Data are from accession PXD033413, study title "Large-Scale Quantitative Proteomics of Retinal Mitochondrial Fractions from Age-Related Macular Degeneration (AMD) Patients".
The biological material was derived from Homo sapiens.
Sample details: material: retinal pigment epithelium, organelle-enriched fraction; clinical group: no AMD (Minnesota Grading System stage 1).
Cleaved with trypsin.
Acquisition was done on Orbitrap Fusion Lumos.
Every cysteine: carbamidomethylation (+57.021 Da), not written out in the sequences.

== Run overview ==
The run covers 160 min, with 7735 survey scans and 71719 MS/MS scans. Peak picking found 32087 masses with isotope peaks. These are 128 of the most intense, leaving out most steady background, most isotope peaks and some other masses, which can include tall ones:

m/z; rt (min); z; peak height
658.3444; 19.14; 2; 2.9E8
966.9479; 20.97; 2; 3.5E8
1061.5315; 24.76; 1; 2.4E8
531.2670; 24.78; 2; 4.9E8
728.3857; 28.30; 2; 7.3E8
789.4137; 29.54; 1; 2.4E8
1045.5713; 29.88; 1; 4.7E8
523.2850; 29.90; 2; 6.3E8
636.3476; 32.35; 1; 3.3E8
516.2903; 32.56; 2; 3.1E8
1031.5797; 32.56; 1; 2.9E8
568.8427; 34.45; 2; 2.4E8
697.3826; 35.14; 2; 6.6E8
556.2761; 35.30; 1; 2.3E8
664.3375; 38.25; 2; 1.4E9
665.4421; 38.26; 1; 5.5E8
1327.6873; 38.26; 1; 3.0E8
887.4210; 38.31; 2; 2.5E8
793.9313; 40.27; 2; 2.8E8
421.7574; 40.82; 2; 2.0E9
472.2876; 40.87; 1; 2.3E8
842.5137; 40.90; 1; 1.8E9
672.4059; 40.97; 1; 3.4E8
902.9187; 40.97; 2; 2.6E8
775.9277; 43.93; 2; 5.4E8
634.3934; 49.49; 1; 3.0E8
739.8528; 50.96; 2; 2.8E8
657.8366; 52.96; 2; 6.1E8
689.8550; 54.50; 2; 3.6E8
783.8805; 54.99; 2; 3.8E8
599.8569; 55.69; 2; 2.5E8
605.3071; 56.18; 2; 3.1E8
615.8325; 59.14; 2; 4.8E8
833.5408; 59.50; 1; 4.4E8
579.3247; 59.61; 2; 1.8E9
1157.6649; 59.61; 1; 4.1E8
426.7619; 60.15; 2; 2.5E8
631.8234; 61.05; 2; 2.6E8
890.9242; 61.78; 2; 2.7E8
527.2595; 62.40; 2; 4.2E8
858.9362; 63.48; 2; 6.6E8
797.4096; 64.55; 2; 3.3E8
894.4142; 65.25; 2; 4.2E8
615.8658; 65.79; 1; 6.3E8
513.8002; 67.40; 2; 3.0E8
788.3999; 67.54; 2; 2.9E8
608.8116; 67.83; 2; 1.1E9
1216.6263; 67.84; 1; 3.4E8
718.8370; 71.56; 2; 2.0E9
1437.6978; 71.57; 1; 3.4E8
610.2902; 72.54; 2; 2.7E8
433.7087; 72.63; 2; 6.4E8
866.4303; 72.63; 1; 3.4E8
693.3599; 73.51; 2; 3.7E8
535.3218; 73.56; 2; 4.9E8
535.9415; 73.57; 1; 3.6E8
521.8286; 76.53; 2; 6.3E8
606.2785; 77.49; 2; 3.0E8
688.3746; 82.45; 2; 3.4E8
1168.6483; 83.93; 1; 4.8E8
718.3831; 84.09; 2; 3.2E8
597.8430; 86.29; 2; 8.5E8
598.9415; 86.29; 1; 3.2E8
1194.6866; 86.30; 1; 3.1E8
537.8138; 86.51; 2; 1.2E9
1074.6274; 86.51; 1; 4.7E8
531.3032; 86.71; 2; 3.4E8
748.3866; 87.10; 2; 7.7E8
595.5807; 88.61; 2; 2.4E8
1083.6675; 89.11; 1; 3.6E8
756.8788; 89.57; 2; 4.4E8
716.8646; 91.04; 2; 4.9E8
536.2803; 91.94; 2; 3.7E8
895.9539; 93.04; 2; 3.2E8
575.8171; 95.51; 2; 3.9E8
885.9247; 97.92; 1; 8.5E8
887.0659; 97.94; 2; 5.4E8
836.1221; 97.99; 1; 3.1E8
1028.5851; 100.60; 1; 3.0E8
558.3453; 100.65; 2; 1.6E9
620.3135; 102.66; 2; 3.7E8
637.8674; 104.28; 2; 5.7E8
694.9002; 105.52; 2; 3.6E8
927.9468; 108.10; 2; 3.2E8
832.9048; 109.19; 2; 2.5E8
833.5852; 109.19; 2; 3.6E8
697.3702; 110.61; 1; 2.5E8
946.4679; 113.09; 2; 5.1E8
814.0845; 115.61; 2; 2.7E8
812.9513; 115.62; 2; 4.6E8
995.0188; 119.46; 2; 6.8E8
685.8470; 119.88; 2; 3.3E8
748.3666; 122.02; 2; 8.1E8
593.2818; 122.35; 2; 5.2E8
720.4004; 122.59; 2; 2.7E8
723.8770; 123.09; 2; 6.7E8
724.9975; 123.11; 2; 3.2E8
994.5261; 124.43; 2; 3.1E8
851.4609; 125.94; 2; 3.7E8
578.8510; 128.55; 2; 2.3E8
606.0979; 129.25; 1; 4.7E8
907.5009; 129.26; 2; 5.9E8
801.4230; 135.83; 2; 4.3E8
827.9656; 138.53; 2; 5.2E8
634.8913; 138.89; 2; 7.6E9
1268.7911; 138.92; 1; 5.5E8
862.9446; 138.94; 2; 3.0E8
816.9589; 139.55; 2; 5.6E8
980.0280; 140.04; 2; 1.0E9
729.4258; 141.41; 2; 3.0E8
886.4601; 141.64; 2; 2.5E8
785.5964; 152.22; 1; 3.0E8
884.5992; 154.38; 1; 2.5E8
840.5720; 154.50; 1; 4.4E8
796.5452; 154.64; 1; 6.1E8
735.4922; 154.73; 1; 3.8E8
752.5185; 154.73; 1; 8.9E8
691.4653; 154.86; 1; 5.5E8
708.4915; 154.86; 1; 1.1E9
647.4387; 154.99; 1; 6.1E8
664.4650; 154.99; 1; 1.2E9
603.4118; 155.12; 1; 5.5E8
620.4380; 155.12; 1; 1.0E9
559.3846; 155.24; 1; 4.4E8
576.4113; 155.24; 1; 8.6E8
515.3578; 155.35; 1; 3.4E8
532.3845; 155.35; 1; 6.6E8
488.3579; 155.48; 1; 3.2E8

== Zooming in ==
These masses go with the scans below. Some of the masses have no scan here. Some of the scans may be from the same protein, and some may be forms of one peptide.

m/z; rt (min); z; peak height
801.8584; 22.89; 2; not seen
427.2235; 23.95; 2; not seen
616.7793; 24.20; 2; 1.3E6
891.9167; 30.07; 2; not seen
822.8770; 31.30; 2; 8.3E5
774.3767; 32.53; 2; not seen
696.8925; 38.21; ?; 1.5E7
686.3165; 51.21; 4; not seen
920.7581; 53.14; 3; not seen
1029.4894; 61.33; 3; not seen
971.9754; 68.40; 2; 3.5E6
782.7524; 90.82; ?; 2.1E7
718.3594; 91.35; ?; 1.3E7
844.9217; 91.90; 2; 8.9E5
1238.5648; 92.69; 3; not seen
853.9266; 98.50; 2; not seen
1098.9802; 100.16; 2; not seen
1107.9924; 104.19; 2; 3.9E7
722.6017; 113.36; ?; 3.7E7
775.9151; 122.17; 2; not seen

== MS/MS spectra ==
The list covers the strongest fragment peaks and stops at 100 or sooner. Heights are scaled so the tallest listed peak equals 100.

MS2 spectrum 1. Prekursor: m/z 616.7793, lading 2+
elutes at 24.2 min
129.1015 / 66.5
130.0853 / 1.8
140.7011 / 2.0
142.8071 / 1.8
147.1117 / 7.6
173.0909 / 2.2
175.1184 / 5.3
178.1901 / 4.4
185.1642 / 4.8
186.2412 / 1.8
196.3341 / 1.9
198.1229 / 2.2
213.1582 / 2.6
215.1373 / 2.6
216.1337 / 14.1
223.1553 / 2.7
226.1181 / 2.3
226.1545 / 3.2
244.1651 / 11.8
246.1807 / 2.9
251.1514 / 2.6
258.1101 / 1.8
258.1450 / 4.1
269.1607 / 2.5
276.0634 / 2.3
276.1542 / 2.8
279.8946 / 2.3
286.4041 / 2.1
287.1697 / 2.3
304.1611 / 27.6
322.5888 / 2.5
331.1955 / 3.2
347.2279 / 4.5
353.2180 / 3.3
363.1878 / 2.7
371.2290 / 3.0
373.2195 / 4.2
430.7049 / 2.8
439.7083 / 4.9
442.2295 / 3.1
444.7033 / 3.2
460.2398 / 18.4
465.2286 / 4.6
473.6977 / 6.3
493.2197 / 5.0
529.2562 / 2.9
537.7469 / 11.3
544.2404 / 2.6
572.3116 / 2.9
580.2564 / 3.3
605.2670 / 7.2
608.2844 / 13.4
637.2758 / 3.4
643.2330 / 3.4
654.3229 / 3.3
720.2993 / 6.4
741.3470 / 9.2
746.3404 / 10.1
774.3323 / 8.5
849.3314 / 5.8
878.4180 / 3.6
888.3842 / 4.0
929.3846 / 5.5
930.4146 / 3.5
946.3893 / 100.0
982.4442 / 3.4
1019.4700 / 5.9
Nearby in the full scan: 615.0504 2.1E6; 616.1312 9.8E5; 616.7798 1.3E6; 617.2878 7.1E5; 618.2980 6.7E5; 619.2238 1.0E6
Fragment ions:
175.1184  y1
269.1607  b3-18
287.1697  b3
304.1611  y2
442.2295  int. SKPE
473.6977  y7(2+)
537.7469  y8(2+)
605.2670  y4
643.2330  int. PEDWD
720.2993  y5
849.3314  y6
946.3893  y7
Call: ASKPEDWDER, probability 99%
Source protein: Calreticulin (CALR, P27797)

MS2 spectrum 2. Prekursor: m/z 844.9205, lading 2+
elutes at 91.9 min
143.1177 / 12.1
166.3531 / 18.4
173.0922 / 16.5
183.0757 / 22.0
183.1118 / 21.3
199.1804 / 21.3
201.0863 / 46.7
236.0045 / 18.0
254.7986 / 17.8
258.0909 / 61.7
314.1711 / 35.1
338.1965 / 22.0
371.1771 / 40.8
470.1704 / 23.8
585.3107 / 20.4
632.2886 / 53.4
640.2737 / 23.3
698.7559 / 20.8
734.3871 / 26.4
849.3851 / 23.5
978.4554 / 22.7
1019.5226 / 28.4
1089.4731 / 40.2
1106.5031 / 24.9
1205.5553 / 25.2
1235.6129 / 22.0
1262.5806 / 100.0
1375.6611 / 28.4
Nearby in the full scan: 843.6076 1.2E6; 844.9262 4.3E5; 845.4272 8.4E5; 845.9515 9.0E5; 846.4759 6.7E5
Fragment ions:
173.0922  a2
183.0757  b2-18
201.0863  b2
314.1711  b3
849.3851  y7
978.4554  y8
1019.5226  b10-17
1089.4731  y9-17
1106.5031  y9
1205.5553  y10
1262.5806  y11
1375.6611  y12
Call: EALLGVQED[Dehydrated]VDEYVK, probability 40%; or EALLGVQEDVD[Dehydrated]EYVK, probability 40%; or EALLGVQEDVDE[Dehydrated]YVK, probability 5%
Source protein: Reticulocalbin-2 (RCN2, Q14257)

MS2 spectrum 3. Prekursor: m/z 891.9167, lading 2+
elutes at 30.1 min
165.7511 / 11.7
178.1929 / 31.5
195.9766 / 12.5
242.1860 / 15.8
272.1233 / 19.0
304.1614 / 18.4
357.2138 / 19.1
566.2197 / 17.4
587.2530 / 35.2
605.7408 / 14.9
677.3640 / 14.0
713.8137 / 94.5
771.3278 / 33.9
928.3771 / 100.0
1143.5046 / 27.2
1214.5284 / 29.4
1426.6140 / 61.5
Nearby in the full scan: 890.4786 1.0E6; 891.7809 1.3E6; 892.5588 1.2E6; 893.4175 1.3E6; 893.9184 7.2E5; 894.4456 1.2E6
Fragment ions:
242.1860  b2
304.1614  y2
357.2138  b3
587.2530  y4
713.8137  y12(2+)
771.3278  y13(2+)
928.3771  y7
1143.5046  y9
1426.6140  y12
Call: IKDPDASKPEDWD[Dehydrated]ER, probability 85%
Source protein: Calreticulin (CALR, P27797)

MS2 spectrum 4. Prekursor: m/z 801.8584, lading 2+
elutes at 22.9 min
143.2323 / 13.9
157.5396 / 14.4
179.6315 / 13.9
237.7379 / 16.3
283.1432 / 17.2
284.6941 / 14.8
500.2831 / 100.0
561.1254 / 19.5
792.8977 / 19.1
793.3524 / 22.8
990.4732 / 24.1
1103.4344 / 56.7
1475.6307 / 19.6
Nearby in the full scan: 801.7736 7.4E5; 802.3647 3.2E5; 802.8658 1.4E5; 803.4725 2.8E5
Fragment ions:
500.2831  y5
793.3524  p-17(2+)
1103.4344  b9
Call: KEEDEEEDVPGQAK, probability 60%
Source protein: Calreticulin (CALR, P27797), if the peptide is right

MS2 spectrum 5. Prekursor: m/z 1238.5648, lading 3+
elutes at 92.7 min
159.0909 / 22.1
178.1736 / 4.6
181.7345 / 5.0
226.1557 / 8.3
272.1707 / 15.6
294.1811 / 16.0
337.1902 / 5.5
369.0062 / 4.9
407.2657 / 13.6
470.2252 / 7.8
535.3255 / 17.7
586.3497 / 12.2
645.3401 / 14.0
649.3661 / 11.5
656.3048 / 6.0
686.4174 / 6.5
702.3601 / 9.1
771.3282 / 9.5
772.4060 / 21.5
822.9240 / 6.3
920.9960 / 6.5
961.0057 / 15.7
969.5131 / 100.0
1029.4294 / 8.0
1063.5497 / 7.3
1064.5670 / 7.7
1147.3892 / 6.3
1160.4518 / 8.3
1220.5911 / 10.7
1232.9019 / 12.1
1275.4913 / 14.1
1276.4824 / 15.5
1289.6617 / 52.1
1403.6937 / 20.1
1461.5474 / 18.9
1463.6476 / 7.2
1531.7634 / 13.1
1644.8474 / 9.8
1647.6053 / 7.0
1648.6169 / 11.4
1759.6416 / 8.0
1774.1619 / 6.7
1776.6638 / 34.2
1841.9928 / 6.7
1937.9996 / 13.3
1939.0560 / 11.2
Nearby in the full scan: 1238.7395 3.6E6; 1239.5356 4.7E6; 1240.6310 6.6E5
Fragment ions:
159.0909  W immonium
226.1557  b2
272.1707  y2
294.1811  int. PPV
337.1902  b3-18
407.2657  int. PPVI
470.2252  b4
535.3255  int. PPVIQ
586.3497  y4
645.3401  y10(2+)
649.3661  int. PPVIQN
656.3048  b5
702.3601  y11(2+)
771.3282  b6
772.4060  y6
822.9240  y13(2+)
920.9960  y15(2+)
961.0057  y16-17(2+)
969.5131  y16(2+)
1029.4294  b8
1063.5497  y8
1160.4518  b9
1232.9019  p-17(3+)
1275.4913  b10
1289.6617  y10
1403.6937  y11
1461.5474  b12
1463.6476  y24-17(2+)
1531.7634  y12
1644.8474  y13
1647.6053  b13
1648.6169  b13 13C
1759.6416  b14-17
1776.6638  b14
1937.9996  y16
Call: KPEDWDEEMDGEWEPPVIQNPEYKGEWKPR, probability 99%
Source protein: Calreticulin (CALR, P27797)

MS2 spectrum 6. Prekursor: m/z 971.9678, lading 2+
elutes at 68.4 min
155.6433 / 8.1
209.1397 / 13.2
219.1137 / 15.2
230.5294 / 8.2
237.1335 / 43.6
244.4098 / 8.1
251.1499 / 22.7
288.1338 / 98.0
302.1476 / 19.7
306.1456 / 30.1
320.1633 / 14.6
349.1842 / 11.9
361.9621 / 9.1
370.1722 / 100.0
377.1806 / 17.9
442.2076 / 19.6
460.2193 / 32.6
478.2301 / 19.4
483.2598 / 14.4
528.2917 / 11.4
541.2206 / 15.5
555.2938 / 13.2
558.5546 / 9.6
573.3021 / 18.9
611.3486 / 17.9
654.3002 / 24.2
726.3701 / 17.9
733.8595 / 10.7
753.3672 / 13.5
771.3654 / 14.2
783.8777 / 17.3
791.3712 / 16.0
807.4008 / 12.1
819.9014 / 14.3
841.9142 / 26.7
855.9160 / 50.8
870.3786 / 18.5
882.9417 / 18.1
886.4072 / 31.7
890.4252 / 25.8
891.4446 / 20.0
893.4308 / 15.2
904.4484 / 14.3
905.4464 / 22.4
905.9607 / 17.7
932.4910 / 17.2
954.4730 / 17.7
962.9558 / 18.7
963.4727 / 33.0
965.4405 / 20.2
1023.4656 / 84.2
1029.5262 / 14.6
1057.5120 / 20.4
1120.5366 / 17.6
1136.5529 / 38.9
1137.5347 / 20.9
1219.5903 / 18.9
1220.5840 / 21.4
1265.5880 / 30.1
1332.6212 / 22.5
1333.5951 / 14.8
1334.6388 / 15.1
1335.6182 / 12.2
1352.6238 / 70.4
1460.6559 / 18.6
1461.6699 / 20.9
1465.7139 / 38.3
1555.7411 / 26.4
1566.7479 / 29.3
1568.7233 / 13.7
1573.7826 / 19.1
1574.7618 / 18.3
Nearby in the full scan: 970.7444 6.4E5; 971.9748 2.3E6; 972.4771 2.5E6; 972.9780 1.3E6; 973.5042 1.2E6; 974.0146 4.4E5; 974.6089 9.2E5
Fragment ions:
209.1397  int. HV-28
219.1137  int. FA
237.1335  int. HV
251.1499  int. LH
288.1338  b3-18
306.1456  b3
349.1842  a4
370.1722  y3
377.1806  b4
460.2193  b5-18
478.2301  b5
483.2598  y4
541.2206  int. HCDK
573.3021  b6-18
611.3486  y5
726.3701  y6
783.8777  y13(2+)
807.4008  b8
855.9160  b15(2+)
886.4072  y7
905.4464  b16(2+)
962.9558  p-18(2+)
963.4727  p-17(2+)
1023.4656  y8
1057.5120  b10
1136.5529  y9
1265.5880  y10
1334.6388  y11-18
1335.6182  y11-17
1352.6238  y11
1460.6559  b13
1461.6699  b13 13C
1465.7139  y12
1555.7411  b14-18
1566.7479  y13
1573.7826  b14
Call: GTFATLSELHCDKLHVD, probability 99%
Source protein: Hemoglobin subunit beta (HBB, P68871) (or a close relative)

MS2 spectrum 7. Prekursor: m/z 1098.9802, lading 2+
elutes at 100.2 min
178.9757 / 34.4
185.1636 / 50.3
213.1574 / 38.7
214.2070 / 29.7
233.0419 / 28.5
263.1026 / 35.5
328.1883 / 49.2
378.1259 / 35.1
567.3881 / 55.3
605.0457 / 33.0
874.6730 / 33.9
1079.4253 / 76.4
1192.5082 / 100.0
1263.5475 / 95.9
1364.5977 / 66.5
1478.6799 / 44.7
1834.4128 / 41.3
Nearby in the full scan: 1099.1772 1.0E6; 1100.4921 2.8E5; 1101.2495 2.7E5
Fragment ions:
185.1636  a2
213.1574  b2
263.1026  int. DF
328.1883  b3
378.1259  int. DFD
1079.4253  y9
1192.5082  y10
1263.5475  y11
1364.5977  y12
Call: VIDFDENTALD[Dehydrated]DAEEESFR, probability 15%; or VIDFDENTALDD[Dehydrated]AEEESFR, probability 15%
Source protein: Reticulocalbin-2 (RCN2, Q14257), if the peptide is right

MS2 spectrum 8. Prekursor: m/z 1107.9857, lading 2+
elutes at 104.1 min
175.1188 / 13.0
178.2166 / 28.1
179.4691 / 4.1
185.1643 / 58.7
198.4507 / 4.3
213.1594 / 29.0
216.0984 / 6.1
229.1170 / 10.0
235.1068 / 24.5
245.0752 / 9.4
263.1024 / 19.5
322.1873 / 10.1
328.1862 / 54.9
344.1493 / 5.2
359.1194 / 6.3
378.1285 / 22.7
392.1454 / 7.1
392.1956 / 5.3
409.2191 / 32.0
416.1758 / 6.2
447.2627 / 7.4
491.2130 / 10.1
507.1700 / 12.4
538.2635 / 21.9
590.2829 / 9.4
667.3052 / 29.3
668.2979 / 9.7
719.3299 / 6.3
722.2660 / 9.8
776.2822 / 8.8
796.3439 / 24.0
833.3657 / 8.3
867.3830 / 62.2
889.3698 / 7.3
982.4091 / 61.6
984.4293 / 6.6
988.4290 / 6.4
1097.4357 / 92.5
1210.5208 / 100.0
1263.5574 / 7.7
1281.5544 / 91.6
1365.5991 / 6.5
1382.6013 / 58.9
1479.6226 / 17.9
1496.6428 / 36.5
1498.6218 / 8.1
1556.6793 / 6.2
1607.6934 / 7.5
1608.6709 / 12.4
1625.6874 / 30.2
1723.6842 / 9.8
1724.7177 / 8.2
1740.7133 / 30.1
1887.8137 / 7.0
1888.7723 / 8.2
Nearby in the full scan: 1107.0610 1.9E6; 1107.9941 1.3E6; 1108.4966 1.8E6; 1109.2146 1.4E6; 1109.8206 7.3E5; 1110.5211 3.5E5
Fragment ions:
175.1188  y1
185.1643  a2
213.1594  b2
216.0984  int. NT
229.1170  int. ID
235.1068  int. SF
245.0752  int. DE
263.1024  int. DF
322.1873  y2
328.1862  b3
359.1194  int. DEN
378.1285  int. DFD
392.1454  int. FDE
392.1956  y3-17
409.2191  y3
416.1758  int. ENTA
491.2130  int. IDFD
507.1700  int. DFDE
538.2635  y4
590.2829  b5
667.3052  y5
719.3299  b6
796.3439  y6
833.3657  b7
867.3830  y7
982.4091  y8
988.4290  b9-17
1097.4357  y9
1210.5208  y10
1263.5574  y11-18
1281.5544  y11
1382.6013  y12
1479.6226  y13-17
1496.6428  y13
1607.6934  y14-18
1608.6709  y14-17
1625.6874  y14
1723.6842  y15-17
1740.7133  y15
Call: VIDFDENTALDDAEEESFR, probability 99%
Source protein: Reticulocalbin-2 (RCN2, Q14257)

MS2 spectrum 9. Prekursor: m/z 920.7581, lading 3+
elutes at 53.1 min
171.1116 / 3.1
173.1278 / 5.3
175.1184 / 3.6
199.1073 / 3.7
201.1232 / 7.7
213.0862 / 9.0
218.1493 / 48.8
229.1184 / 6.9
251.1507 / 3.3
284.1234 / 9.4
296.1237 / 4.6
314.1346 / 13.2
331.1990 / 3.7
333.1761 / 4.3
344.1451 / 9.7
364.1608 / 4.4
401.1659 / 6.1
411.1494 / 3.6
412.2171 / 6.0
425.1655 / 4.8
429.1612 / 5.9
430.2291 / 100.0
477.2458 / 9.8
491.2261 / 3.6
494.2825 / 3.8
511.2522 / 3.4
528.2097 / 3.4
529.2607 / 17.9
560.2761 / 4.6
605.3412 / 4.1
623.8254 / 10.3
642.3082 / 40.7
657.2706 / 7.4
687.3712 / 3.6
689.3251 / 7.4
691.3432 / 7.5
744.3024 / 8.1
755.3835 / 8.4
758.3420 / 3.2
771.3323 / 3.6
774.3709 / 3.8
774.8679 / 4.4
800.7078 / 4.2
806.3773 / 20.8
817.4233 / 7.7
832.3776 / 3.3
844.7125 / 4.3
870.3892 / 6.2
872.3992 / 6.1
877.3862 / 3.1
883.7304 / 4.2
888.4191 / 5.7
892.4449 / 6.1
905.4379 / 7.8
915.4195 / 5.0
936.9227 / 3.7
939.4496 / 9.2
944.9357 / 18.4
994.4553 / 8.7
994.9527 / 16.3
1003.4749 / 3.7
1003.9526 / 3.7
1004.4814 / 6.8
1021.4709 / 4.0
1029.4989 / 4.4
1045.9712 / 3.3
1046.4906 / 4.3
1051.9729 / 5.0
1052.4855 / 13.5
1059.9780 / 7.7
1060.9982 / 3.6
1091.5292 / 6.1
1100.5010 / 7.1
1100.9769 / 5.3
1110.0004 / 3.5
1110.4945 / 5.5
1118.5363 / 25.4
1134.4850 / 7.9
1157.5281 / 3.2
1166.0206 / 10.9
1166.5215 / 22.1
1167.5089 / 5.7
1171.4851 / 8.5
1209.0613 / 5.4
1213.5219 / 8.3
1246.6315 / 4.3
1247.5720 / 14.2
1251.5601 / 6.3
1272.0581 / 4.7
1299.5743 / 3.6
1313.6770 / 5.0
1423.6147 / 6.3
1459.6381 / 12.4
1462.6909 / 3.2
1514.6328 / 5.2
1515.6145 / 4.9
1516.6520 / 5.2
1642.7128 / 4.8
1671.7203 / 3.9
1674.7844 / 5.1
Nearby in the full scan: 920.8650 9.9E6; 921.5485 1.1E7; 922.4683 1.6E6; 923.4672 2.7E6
Fragment ions:
171.1116  int. PT-28
199.1073  int. PT
201.1232  a2
213.0862  int. DP
218.1493  y2
229.1184  b2
251.1507  int. HI
284.1234  int. PDA
296.1237  int. DPT-18
314.1346  int. DPT
333.1761  y3
344.1451  b3
364.1608  int. PEH
401.1659  int. PTDS
412.2171  y4-18
425.1655  int. PDPD
429.1612  int. DDPT
430.2291  y4
477.2458  int. PEHI
511.2522  y9(2+)
528.2097  int. PEDW
529.2607  int. PTDSK
623.8254  y11(2+)
642.3082  y6
657.2706  b6
689.3251  int. PEHIPD
744.3024  b7
755.3835  y7
771.3323  int. PEDWDK
774.3709  y13(2+)
774.8679  y13(2+) 13C
806.3773  y21(3+)
870.3892  b15(2+)
872.3992  b8
892.4449  y8
944.9357  y16(2+)
1003.4749  y9-18
1004.4814  y9-17
1052.4855  y18(2+)
1059.9780  b18(2+)
1110.0004  y19(2+)
1110.4945  y19(2+) 13C
1118.5363  y10
1157.5281  b20-17(2+)
1166.0206  b20(2+)
1166.5215  b20(2+) 13C
1209.0613  y21(2+)
1213.5219  b11
1246.6315  y11
1272.0581  b22(2+)
1514.6328  b13
1642.7128  b14
Call: IDDPTDSKPEDWDKPEHIPDPDAK, probability 99%
Source protein: Calreticulin (CALR, P27797)

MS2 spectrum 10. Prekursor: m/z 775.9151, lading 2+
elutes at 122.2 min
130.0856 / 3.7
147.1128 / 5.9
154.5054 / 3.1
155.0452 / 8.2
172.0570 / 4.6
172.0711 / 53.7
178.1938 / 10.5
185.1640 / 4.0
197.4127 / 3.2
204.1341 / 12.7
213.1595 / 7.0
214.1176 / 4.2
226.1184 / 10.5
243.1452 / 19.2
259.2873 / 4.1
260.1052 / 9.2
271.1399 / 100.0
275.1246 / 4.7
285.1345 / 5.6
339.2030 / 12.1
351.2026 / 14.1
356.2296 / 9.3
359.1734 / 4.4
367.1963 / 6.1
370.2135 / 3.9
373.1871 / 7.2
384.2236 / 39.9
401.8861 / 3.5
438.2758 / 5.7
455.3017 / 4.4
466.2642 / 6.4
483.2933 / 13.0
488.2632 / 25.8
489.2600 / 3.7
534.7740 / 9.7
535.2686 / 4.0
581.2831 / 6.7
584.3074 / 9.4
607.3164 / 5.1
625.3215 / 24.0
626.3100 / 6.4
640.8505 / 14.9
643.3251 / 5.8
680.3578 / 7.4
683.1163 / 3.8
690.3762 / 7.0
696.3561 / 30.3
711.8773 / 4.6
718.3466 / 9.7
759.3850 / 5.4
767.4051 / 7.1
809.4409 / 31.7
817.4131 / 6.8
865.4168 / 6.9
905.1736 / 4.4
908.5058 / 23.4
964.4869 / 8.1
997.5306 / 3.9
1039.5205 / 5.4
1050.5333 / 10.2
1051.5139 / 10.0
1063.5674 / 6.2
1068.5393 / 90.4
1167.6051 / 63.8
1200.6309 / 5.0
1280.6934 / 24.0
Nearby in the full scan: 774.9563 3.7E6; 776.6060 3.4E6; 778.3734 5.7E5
Fragment ions:
130.0856  y1-17
147.1128  y1
155.0452  b2-17
172.0711  b2
185.1640  int. VL-28
204.1341  y2
213.1595  int. VL
214.1176  int. NV
243.1452  a3
260.1052  int. VC
271.1399  b3
275.1246  int. HH
285.1345  int. HF
351.2026  y3
356.2296  a4
359.1734  int. VCV
367.1963  b4-17
373.1871  int. LVC
384.2236  b4
466.2642  b5-17
483.2933  b5
488.2632  y4
534.7740  y9(2+)
584.3074  y10(2+)
625.3215  y5
640.8505  y11(2+)
643.3251  b6
696.3561  y6
767.4051  p-17(2+)
809.4409  y7
908.5058  y8
1051.5139  y9-17
1063.5674  b10
1068.5393  y9
1167.6051  y10
1200.6309  b11
1280.6934  y11
Call: GNVLVCVLAHHFGK, probability 99%
Source protein: Hemoglobin subunit beta (HBB, P68871) (or a close relative)

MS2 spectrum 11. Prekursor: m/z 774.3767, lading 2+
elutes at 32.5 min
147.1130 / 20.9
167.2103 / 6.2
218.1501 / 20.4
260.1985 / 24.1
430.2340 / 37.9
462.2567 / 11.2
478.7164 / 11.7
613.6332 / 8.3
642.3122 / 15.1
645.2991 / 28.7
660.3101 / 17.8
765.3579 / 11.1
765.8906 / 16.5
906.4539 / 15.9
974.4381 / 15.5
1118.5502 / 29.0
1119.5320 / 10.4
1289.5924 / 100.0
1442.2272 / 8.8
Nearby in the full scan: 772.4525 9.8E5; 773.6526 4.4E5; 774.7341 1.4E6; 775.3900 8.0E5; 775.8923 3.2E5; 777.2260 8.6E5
Against scan 9, the neutral mass is about 1212.51 Da lighter. Shared peaks include that scan's y2, y4, y6 and y10.
Fragment ions:
147.1130  y1
218.1501  y2
430.2340  y4
642.3122  y6
906.4539  b7
1118.5502  y10
Call: WDKPEHIPDPDAK, probability 90%
Source protein: Calreticulin (CALR, P27797)

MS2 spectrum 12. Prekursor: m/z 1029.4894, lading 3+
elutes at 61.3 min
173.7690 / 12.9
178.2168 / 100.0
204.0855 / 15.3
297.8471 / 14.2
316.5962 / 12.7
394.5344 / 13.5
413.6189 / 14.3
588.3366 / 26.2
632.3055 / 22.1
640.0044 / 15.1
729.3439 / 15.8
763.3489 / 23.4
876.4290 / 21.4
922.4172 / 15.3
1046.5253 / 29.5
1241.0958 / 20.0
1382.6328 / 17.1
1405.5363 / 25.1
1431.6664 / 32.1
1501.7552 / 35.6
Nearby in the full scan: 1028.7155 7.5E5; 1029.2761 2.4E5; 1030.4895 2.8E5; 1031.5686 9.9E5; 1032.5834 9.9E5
Fragment ions:
632.3055  y8
729.3439  b16(2+)
763.3489  y9
876.4290  y10
1046.5253  y12
1241.0958  y26(2+)
1382.6328  y29(2+)
1501.7552  y16
Call: GAPPPGEPGLSHSGSEQPEQTGLLMGGASGGAR, probability 90%
Source protein: Basal cell adhesion molecule (BCAM, P50895)

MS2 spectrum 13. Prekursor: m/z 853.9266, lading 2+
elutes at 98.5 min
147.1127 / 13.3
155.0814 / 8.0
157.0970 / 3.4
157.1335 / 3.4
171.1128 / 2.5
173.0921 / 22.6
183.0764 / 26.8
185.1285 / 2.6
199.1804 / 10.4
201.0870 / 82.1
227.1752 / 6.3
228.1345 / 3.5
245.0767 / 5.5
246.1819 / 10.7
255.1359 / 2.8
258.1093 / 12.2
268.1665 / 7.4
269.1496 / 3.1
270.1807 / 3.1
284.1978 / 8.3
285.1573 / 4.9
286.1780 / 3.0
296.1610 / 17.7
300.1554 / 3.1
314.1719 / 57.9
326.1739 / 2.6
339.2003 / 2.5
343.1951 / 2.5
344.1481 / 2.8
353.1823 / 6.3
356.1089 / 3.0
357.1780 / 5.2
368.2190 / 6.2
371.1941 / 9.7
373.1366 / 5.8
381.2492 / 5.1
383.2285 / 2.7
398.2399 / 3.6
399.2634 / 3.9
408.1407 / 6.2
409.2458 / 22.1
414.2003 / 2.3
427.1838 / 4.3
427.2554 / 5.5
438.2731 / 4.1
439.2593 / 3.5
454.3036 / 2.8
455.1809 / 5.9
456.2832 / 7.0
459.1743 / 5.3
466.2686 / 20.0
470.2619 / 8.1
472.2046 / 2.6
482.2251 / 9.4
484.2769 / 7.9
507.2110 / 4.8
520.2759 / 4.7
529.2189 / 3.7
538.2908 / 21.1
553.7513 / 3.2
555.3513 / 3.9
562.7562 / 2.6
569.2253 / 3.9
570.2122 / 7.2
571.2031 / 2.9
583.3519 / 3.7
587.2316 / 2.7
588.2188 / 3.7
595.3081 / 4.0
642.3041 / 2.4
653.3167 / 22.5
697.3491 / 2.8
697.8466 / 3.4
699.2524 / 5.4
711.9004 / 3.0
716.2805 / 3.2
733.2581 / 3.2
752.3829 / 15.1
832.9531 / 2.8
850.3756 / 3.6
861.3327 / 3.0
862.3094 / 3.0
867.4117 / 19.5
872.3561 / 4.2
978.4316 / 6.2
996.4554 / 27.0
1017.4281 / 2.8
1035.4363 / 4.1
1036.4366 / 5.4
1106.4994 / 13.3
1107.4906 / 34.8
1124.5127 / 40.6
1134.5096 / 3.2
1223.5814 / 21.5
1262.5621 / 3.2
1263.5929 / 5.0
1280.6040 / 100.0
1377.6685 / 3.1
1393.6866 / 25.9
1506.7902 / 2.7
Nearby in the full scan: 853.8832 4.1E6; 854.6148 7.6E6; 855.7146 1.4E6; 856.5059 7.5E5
Fragment ions:
147.1127  y1
157.0970  int. GV
157.1335  int. AL-28
171.1128  int. LG
173.0921  a2
183.0764  b2-18
185.1285  int. AL
199.1804  int. LL-28
201.0870  b2
227.1752  int. LL
228.1345  int. VQ
245.0767  int. ED
246.1819  y2
258.1093  int. QE
270.1807  int. LGV
284.1978  int. LLG
285.1573  int. GVQ
286.1780  a3
296.1610  b3-18
314.1719  b3
344.1481  int. EDV
357.1780  int. VQE
373.1366  int. QED
398.2399  int. LGVQ
399.2634  a4
408.1407  int. DEY
409.2458  y3
414.2003  int. GVQE
427.2554  b4
456.2832  a5
459.1743  int. EDVD
466.2686  b5-18
472.2046  int. VQED
484.2769  b5
507.2110  int. VDEY
520.2759  y4-18
538.2908  y4
553.7513  y9-18(2+)
555.3513  a6
562.7562  y9(2+)
583.3519  b6
653.3167  y5
697.3491  y12(2+)
697.8466  y12(2+) 13C
752.3829  y6
850.3756  y7-17
867.4117  y7
996.4554  y8
1106.4994  y9-18
1107.4906  y9-17
1124.5127  y9
1223.5814  y10
1280.6040  y11
1393.6866  y12
Call: EALLGVQEDVDEYVK, probability 99%
Source protein: Reticulocalbin-2 (RCN2, Q14257)

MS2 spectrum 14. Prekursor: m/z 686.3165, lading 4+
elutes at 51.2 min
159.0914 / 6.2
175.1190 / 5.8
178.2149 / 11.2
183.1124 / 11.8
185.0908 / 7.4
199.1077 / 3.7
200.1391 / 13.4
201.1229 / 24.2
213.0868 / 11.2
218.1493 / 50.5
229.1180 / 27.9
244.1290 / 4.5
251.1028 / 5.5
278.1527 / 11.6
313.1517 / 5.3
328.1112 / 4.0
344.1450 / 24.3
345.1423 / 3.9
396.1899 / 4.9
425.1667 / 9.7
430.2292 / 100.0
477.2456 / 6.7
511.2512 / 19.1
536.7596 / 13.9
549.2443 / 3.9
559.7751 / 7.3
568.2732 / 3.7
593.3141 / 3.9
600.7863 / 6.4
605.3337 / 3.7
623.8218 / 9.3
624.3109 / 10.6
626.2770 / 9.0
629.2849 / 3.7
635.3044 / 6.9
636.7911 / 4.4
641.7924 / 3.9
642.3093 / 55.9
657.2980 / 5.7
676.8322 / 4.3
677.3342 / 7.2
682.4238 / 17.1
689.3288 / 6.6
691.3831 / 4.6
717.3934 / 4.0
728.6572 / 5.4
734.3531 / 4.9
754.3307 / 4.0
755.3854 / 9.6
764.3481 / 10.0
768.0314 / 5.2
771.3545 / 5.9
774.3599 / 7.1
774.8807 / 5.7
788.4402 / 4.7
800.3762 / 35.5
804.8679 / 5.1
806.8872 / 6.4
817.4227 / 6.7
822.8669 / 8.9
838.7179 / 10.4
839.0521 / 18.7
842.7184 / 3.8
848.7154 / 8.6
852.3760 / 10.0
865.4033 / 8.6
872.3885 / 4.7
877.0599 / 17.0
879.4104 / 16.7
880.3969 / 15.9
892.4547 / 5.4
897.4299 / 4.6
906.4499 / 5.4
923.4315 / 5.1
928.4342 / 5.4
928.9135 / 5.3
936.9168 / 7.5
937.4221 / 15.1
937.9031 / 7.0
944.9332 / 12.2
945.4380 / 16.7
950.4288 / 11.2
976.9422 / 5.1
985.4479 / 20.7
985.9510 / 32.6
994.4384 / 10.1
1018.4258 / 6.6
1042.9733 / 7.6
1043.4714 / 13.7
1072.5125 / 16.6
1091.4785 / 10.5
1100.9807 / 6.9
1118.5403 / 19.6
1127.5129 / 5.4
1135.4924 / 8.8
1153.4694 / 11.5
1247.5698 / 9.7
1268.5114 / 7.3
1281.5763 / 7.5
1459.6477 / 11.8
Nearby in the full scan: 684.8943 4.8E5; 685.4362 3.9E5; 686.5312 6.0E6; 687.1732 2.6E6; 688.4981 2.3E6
Fragment ions:
159.0914  W immonium
185.0908  int. DP-28
199.1077  int. PT
200.1391  y2-18
201.1229  a2
213.0868  int. DP
218.1493  y2
229.1180  b2
244.1290  int. DK
313.1517  int. D[Dehydrated]SK
328.1112  int. DDP
344.1450  b3
425.1667  int. PDPD
430.2292  y4
477.2456  int. PEHI
511.2512  y9(2+)
559.7751  y10(2+)
623.8218  y11(2+)
642.3093  y6
689.3288  int. PEHIPD
734.3531  y19(3+)
755.3854  y7
768.0314  y20(3+)
800.3762  y21(3+)
838.7179  y22(3+)
839.0521  y22(3+) 13C
852.3760  b15-18(2+)
877.0599  y23(3+)
892.4547  y8
944.9332  y16(2+)
945.4380  y16(2+) 13C
994.4384  b17(2+)
1118.5403  y10
Call: IDDPTD[Dehydrated]SKPEDWDKPEHIPDPDAK, probability 45%; or IDDPT[Dehydrated]DSKPEDWDKPEHIPDPDAK, probability 20%; or IDDPTDS[Dehydrated]KPEDWDKPEHIPDPDAK, probability 15%
Source protein: Calreticulin (CALR, P27797), if the peptide is right

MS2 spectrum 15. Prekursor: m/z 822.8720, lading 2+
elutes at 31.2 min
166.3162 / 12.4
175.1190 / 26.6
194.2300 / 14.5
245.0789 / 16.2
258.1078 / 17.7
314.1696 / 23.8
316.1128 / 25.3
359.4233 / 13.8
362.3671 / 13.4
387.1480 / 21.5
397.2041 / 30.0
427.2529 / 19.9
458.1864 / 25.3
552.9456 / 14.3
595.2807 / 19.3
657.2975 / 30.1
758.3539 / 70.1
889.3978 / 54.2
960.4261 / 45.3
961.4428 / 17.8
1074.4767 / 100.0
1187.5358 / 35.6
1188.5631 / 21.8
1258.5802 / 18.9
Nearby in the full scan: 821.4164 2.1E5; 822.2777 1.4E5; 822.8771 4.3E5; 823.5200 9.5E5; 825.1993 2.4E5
Fragment ions:
175.1190  y1
258.1078  b3
314.1696  int. EAL
316.1128  int. ADE
387.1480  b4
458.1864  b5
657.2975  y6
758.3539  y7
889.3978  y8
960.4261  y9
1074.4767  y10
1187.5358  y11
1258.5802  y12
Call: AADEALNAMTSNGSHR, probability 99%
Source protein: Stromal interaction molecule 1 (STIM1, Q13586)

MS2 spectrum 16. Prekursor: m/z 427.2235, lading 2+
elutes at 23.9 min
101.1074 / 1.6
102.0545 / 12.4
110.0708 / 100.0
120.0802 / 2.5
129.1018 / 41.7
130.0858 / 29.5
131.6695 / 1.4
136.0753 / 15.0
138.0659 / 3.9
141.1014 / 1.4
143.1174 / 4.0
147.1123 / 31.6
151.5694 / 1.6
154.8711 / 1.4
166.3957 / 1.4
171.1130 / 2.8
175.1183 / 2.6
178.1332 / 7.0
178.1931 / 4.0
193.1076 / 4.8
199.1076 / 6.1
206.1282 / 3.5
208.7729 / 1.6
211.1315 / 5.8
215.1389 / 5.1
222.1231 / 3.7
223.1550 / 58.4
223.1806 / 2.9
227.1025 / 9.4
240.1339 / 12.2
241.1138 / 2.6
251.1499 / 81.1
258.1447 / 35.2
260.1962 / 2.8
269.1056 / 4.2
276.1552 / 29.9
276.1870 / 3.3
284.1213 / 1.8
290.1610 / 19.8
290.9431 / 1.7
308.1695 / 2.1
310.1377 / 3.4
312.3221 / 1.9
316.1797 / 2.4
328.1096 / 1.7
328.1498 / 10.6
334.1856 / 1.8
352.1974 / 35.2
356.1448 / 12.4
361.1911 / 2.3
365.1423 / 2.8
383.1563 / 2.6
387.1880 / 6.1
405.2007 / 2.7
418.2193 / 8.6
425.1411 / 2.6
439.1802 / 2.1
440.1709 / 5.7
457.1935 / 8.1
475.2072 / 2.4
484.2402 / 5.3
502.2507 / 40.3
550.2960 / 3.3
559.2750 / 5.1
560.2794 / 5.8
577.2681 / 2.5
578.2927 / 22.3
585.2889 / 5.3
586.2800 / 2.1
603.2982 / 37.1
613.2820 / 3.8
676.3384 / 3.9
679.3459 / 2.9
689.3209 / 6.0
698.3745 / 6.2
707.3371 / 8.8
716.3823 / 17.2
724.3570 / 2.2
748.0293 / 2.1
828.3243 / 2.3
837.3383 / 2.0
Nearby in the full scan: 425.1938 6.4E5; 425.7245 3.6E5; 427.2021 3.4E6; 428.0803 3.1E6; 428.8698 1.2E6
Fragment ions:
101.1074  K immonium
102.0545  E immonium
110.0708  H immonium
129.1018  y1-18
130.0858  y1-17
147.1123  y1
171.1130  int. TP-28
199.1076  int. TP
215.1389  int. LT
223.1550  a2
227.1025  int. PE
251.1499  b2
258.1447  y2-18
276.1552  y2
310.1377  int. TPE-18
328.1498  int. TPE
334.1856  b3-18
352.1974  b3
356.1448  int. PEE
387.1880  y3-18
405.2007  y3
418.2193  p-18(2+)
457.1935  int. TPEE
484.2402  y4-18
502.2507  y4
550.2960  a5
560.2794  b5-18
578.2927  b5
585.2889  y5-18
603.2982  y5
689.3209  b6-18
698.3745  y6-18
707.3371  b6
716.3823  y6
Call: HLTPEEK, probability 99%
Source protein: Hemoglobin subunit beta (HBB, P68871) (or a close relative)

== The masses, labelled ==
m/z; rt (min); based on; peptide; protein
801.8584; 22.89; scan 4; KEEDEEEDVPGQAK (uncertain); CALR, if the peptide is right
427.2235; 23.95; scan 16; HLTPEEK; HBB (or a close relative)
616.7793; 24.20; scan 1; ASKPEDWDER; CALR
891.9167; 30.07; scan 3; IKDPDASKPEDWD[Dehydrated]ER; CALR
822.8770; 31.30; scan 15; AADEALNAMTSNGSHR; STIM1
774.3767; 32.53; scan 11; WDKPEHIPDPDAK; CALR
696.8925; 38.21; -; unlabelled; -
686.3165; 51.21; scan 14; IDDPTD[Dehydrated]SKPEDWDKPEHIPDPDAK (only a guess); CALR, if the peptide is right
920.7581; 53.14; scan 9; IDDPTDSKPEDWDKPEHIPDPDAK; CALR
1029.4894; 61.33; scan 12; GAPPPGEPGLSHSGSEQPEQTGLLMGGASGGAR; BCAM
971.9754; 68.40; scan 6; GTFATLSELHCDKLHVD; HBB (or a close relative)
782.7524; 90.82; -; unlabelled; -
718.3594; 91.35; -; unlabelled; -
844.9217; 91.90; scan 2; EALLGVQED[Dehydrated]VDEYVK (site uncertain); RCN2
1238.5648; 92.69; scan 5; KPEDWDEEMDGEWEPPVIQNPEYKGEWKPR; CALR
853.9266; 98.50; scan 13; EALLGVQEDVDEYVK; RCN2
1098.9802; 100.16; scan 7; VIDFDENTALD[Dehydrated]DAEEESFR (only a guess); RCN2, if the peptide is right
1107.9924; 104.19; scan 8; VIDFDENTALDDAEEESFR; RCN2
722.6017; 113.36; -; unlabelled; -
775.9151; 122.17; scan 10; GNVLVCVLAHHFGK; HBB (or a close relative)

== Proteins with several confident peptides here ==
- Scans 1, 3, 5, 9 and 11: 5 peptides of Calreticulin (CALR, P27797). These scans cover residues 208-222 and 225-278 of its 417 residues. Scans 4 and 14 may belong here too.
- Scans 2, 8 and 13: 2 peptides of Reticulocalbin-2 (RCN2, Q14257). These scans cover residues 42-56 and 130-148 of its 317 residues. Scan 7 may belong here too.
- Scans 6, 10 and 16: 3 peptides of Hemoglobin subunit beta (HBB, P68871). These scans cover residues 3-9, 84-100 and 108-121 of its 147 residues. 1 of the peptides could also come from a close relative.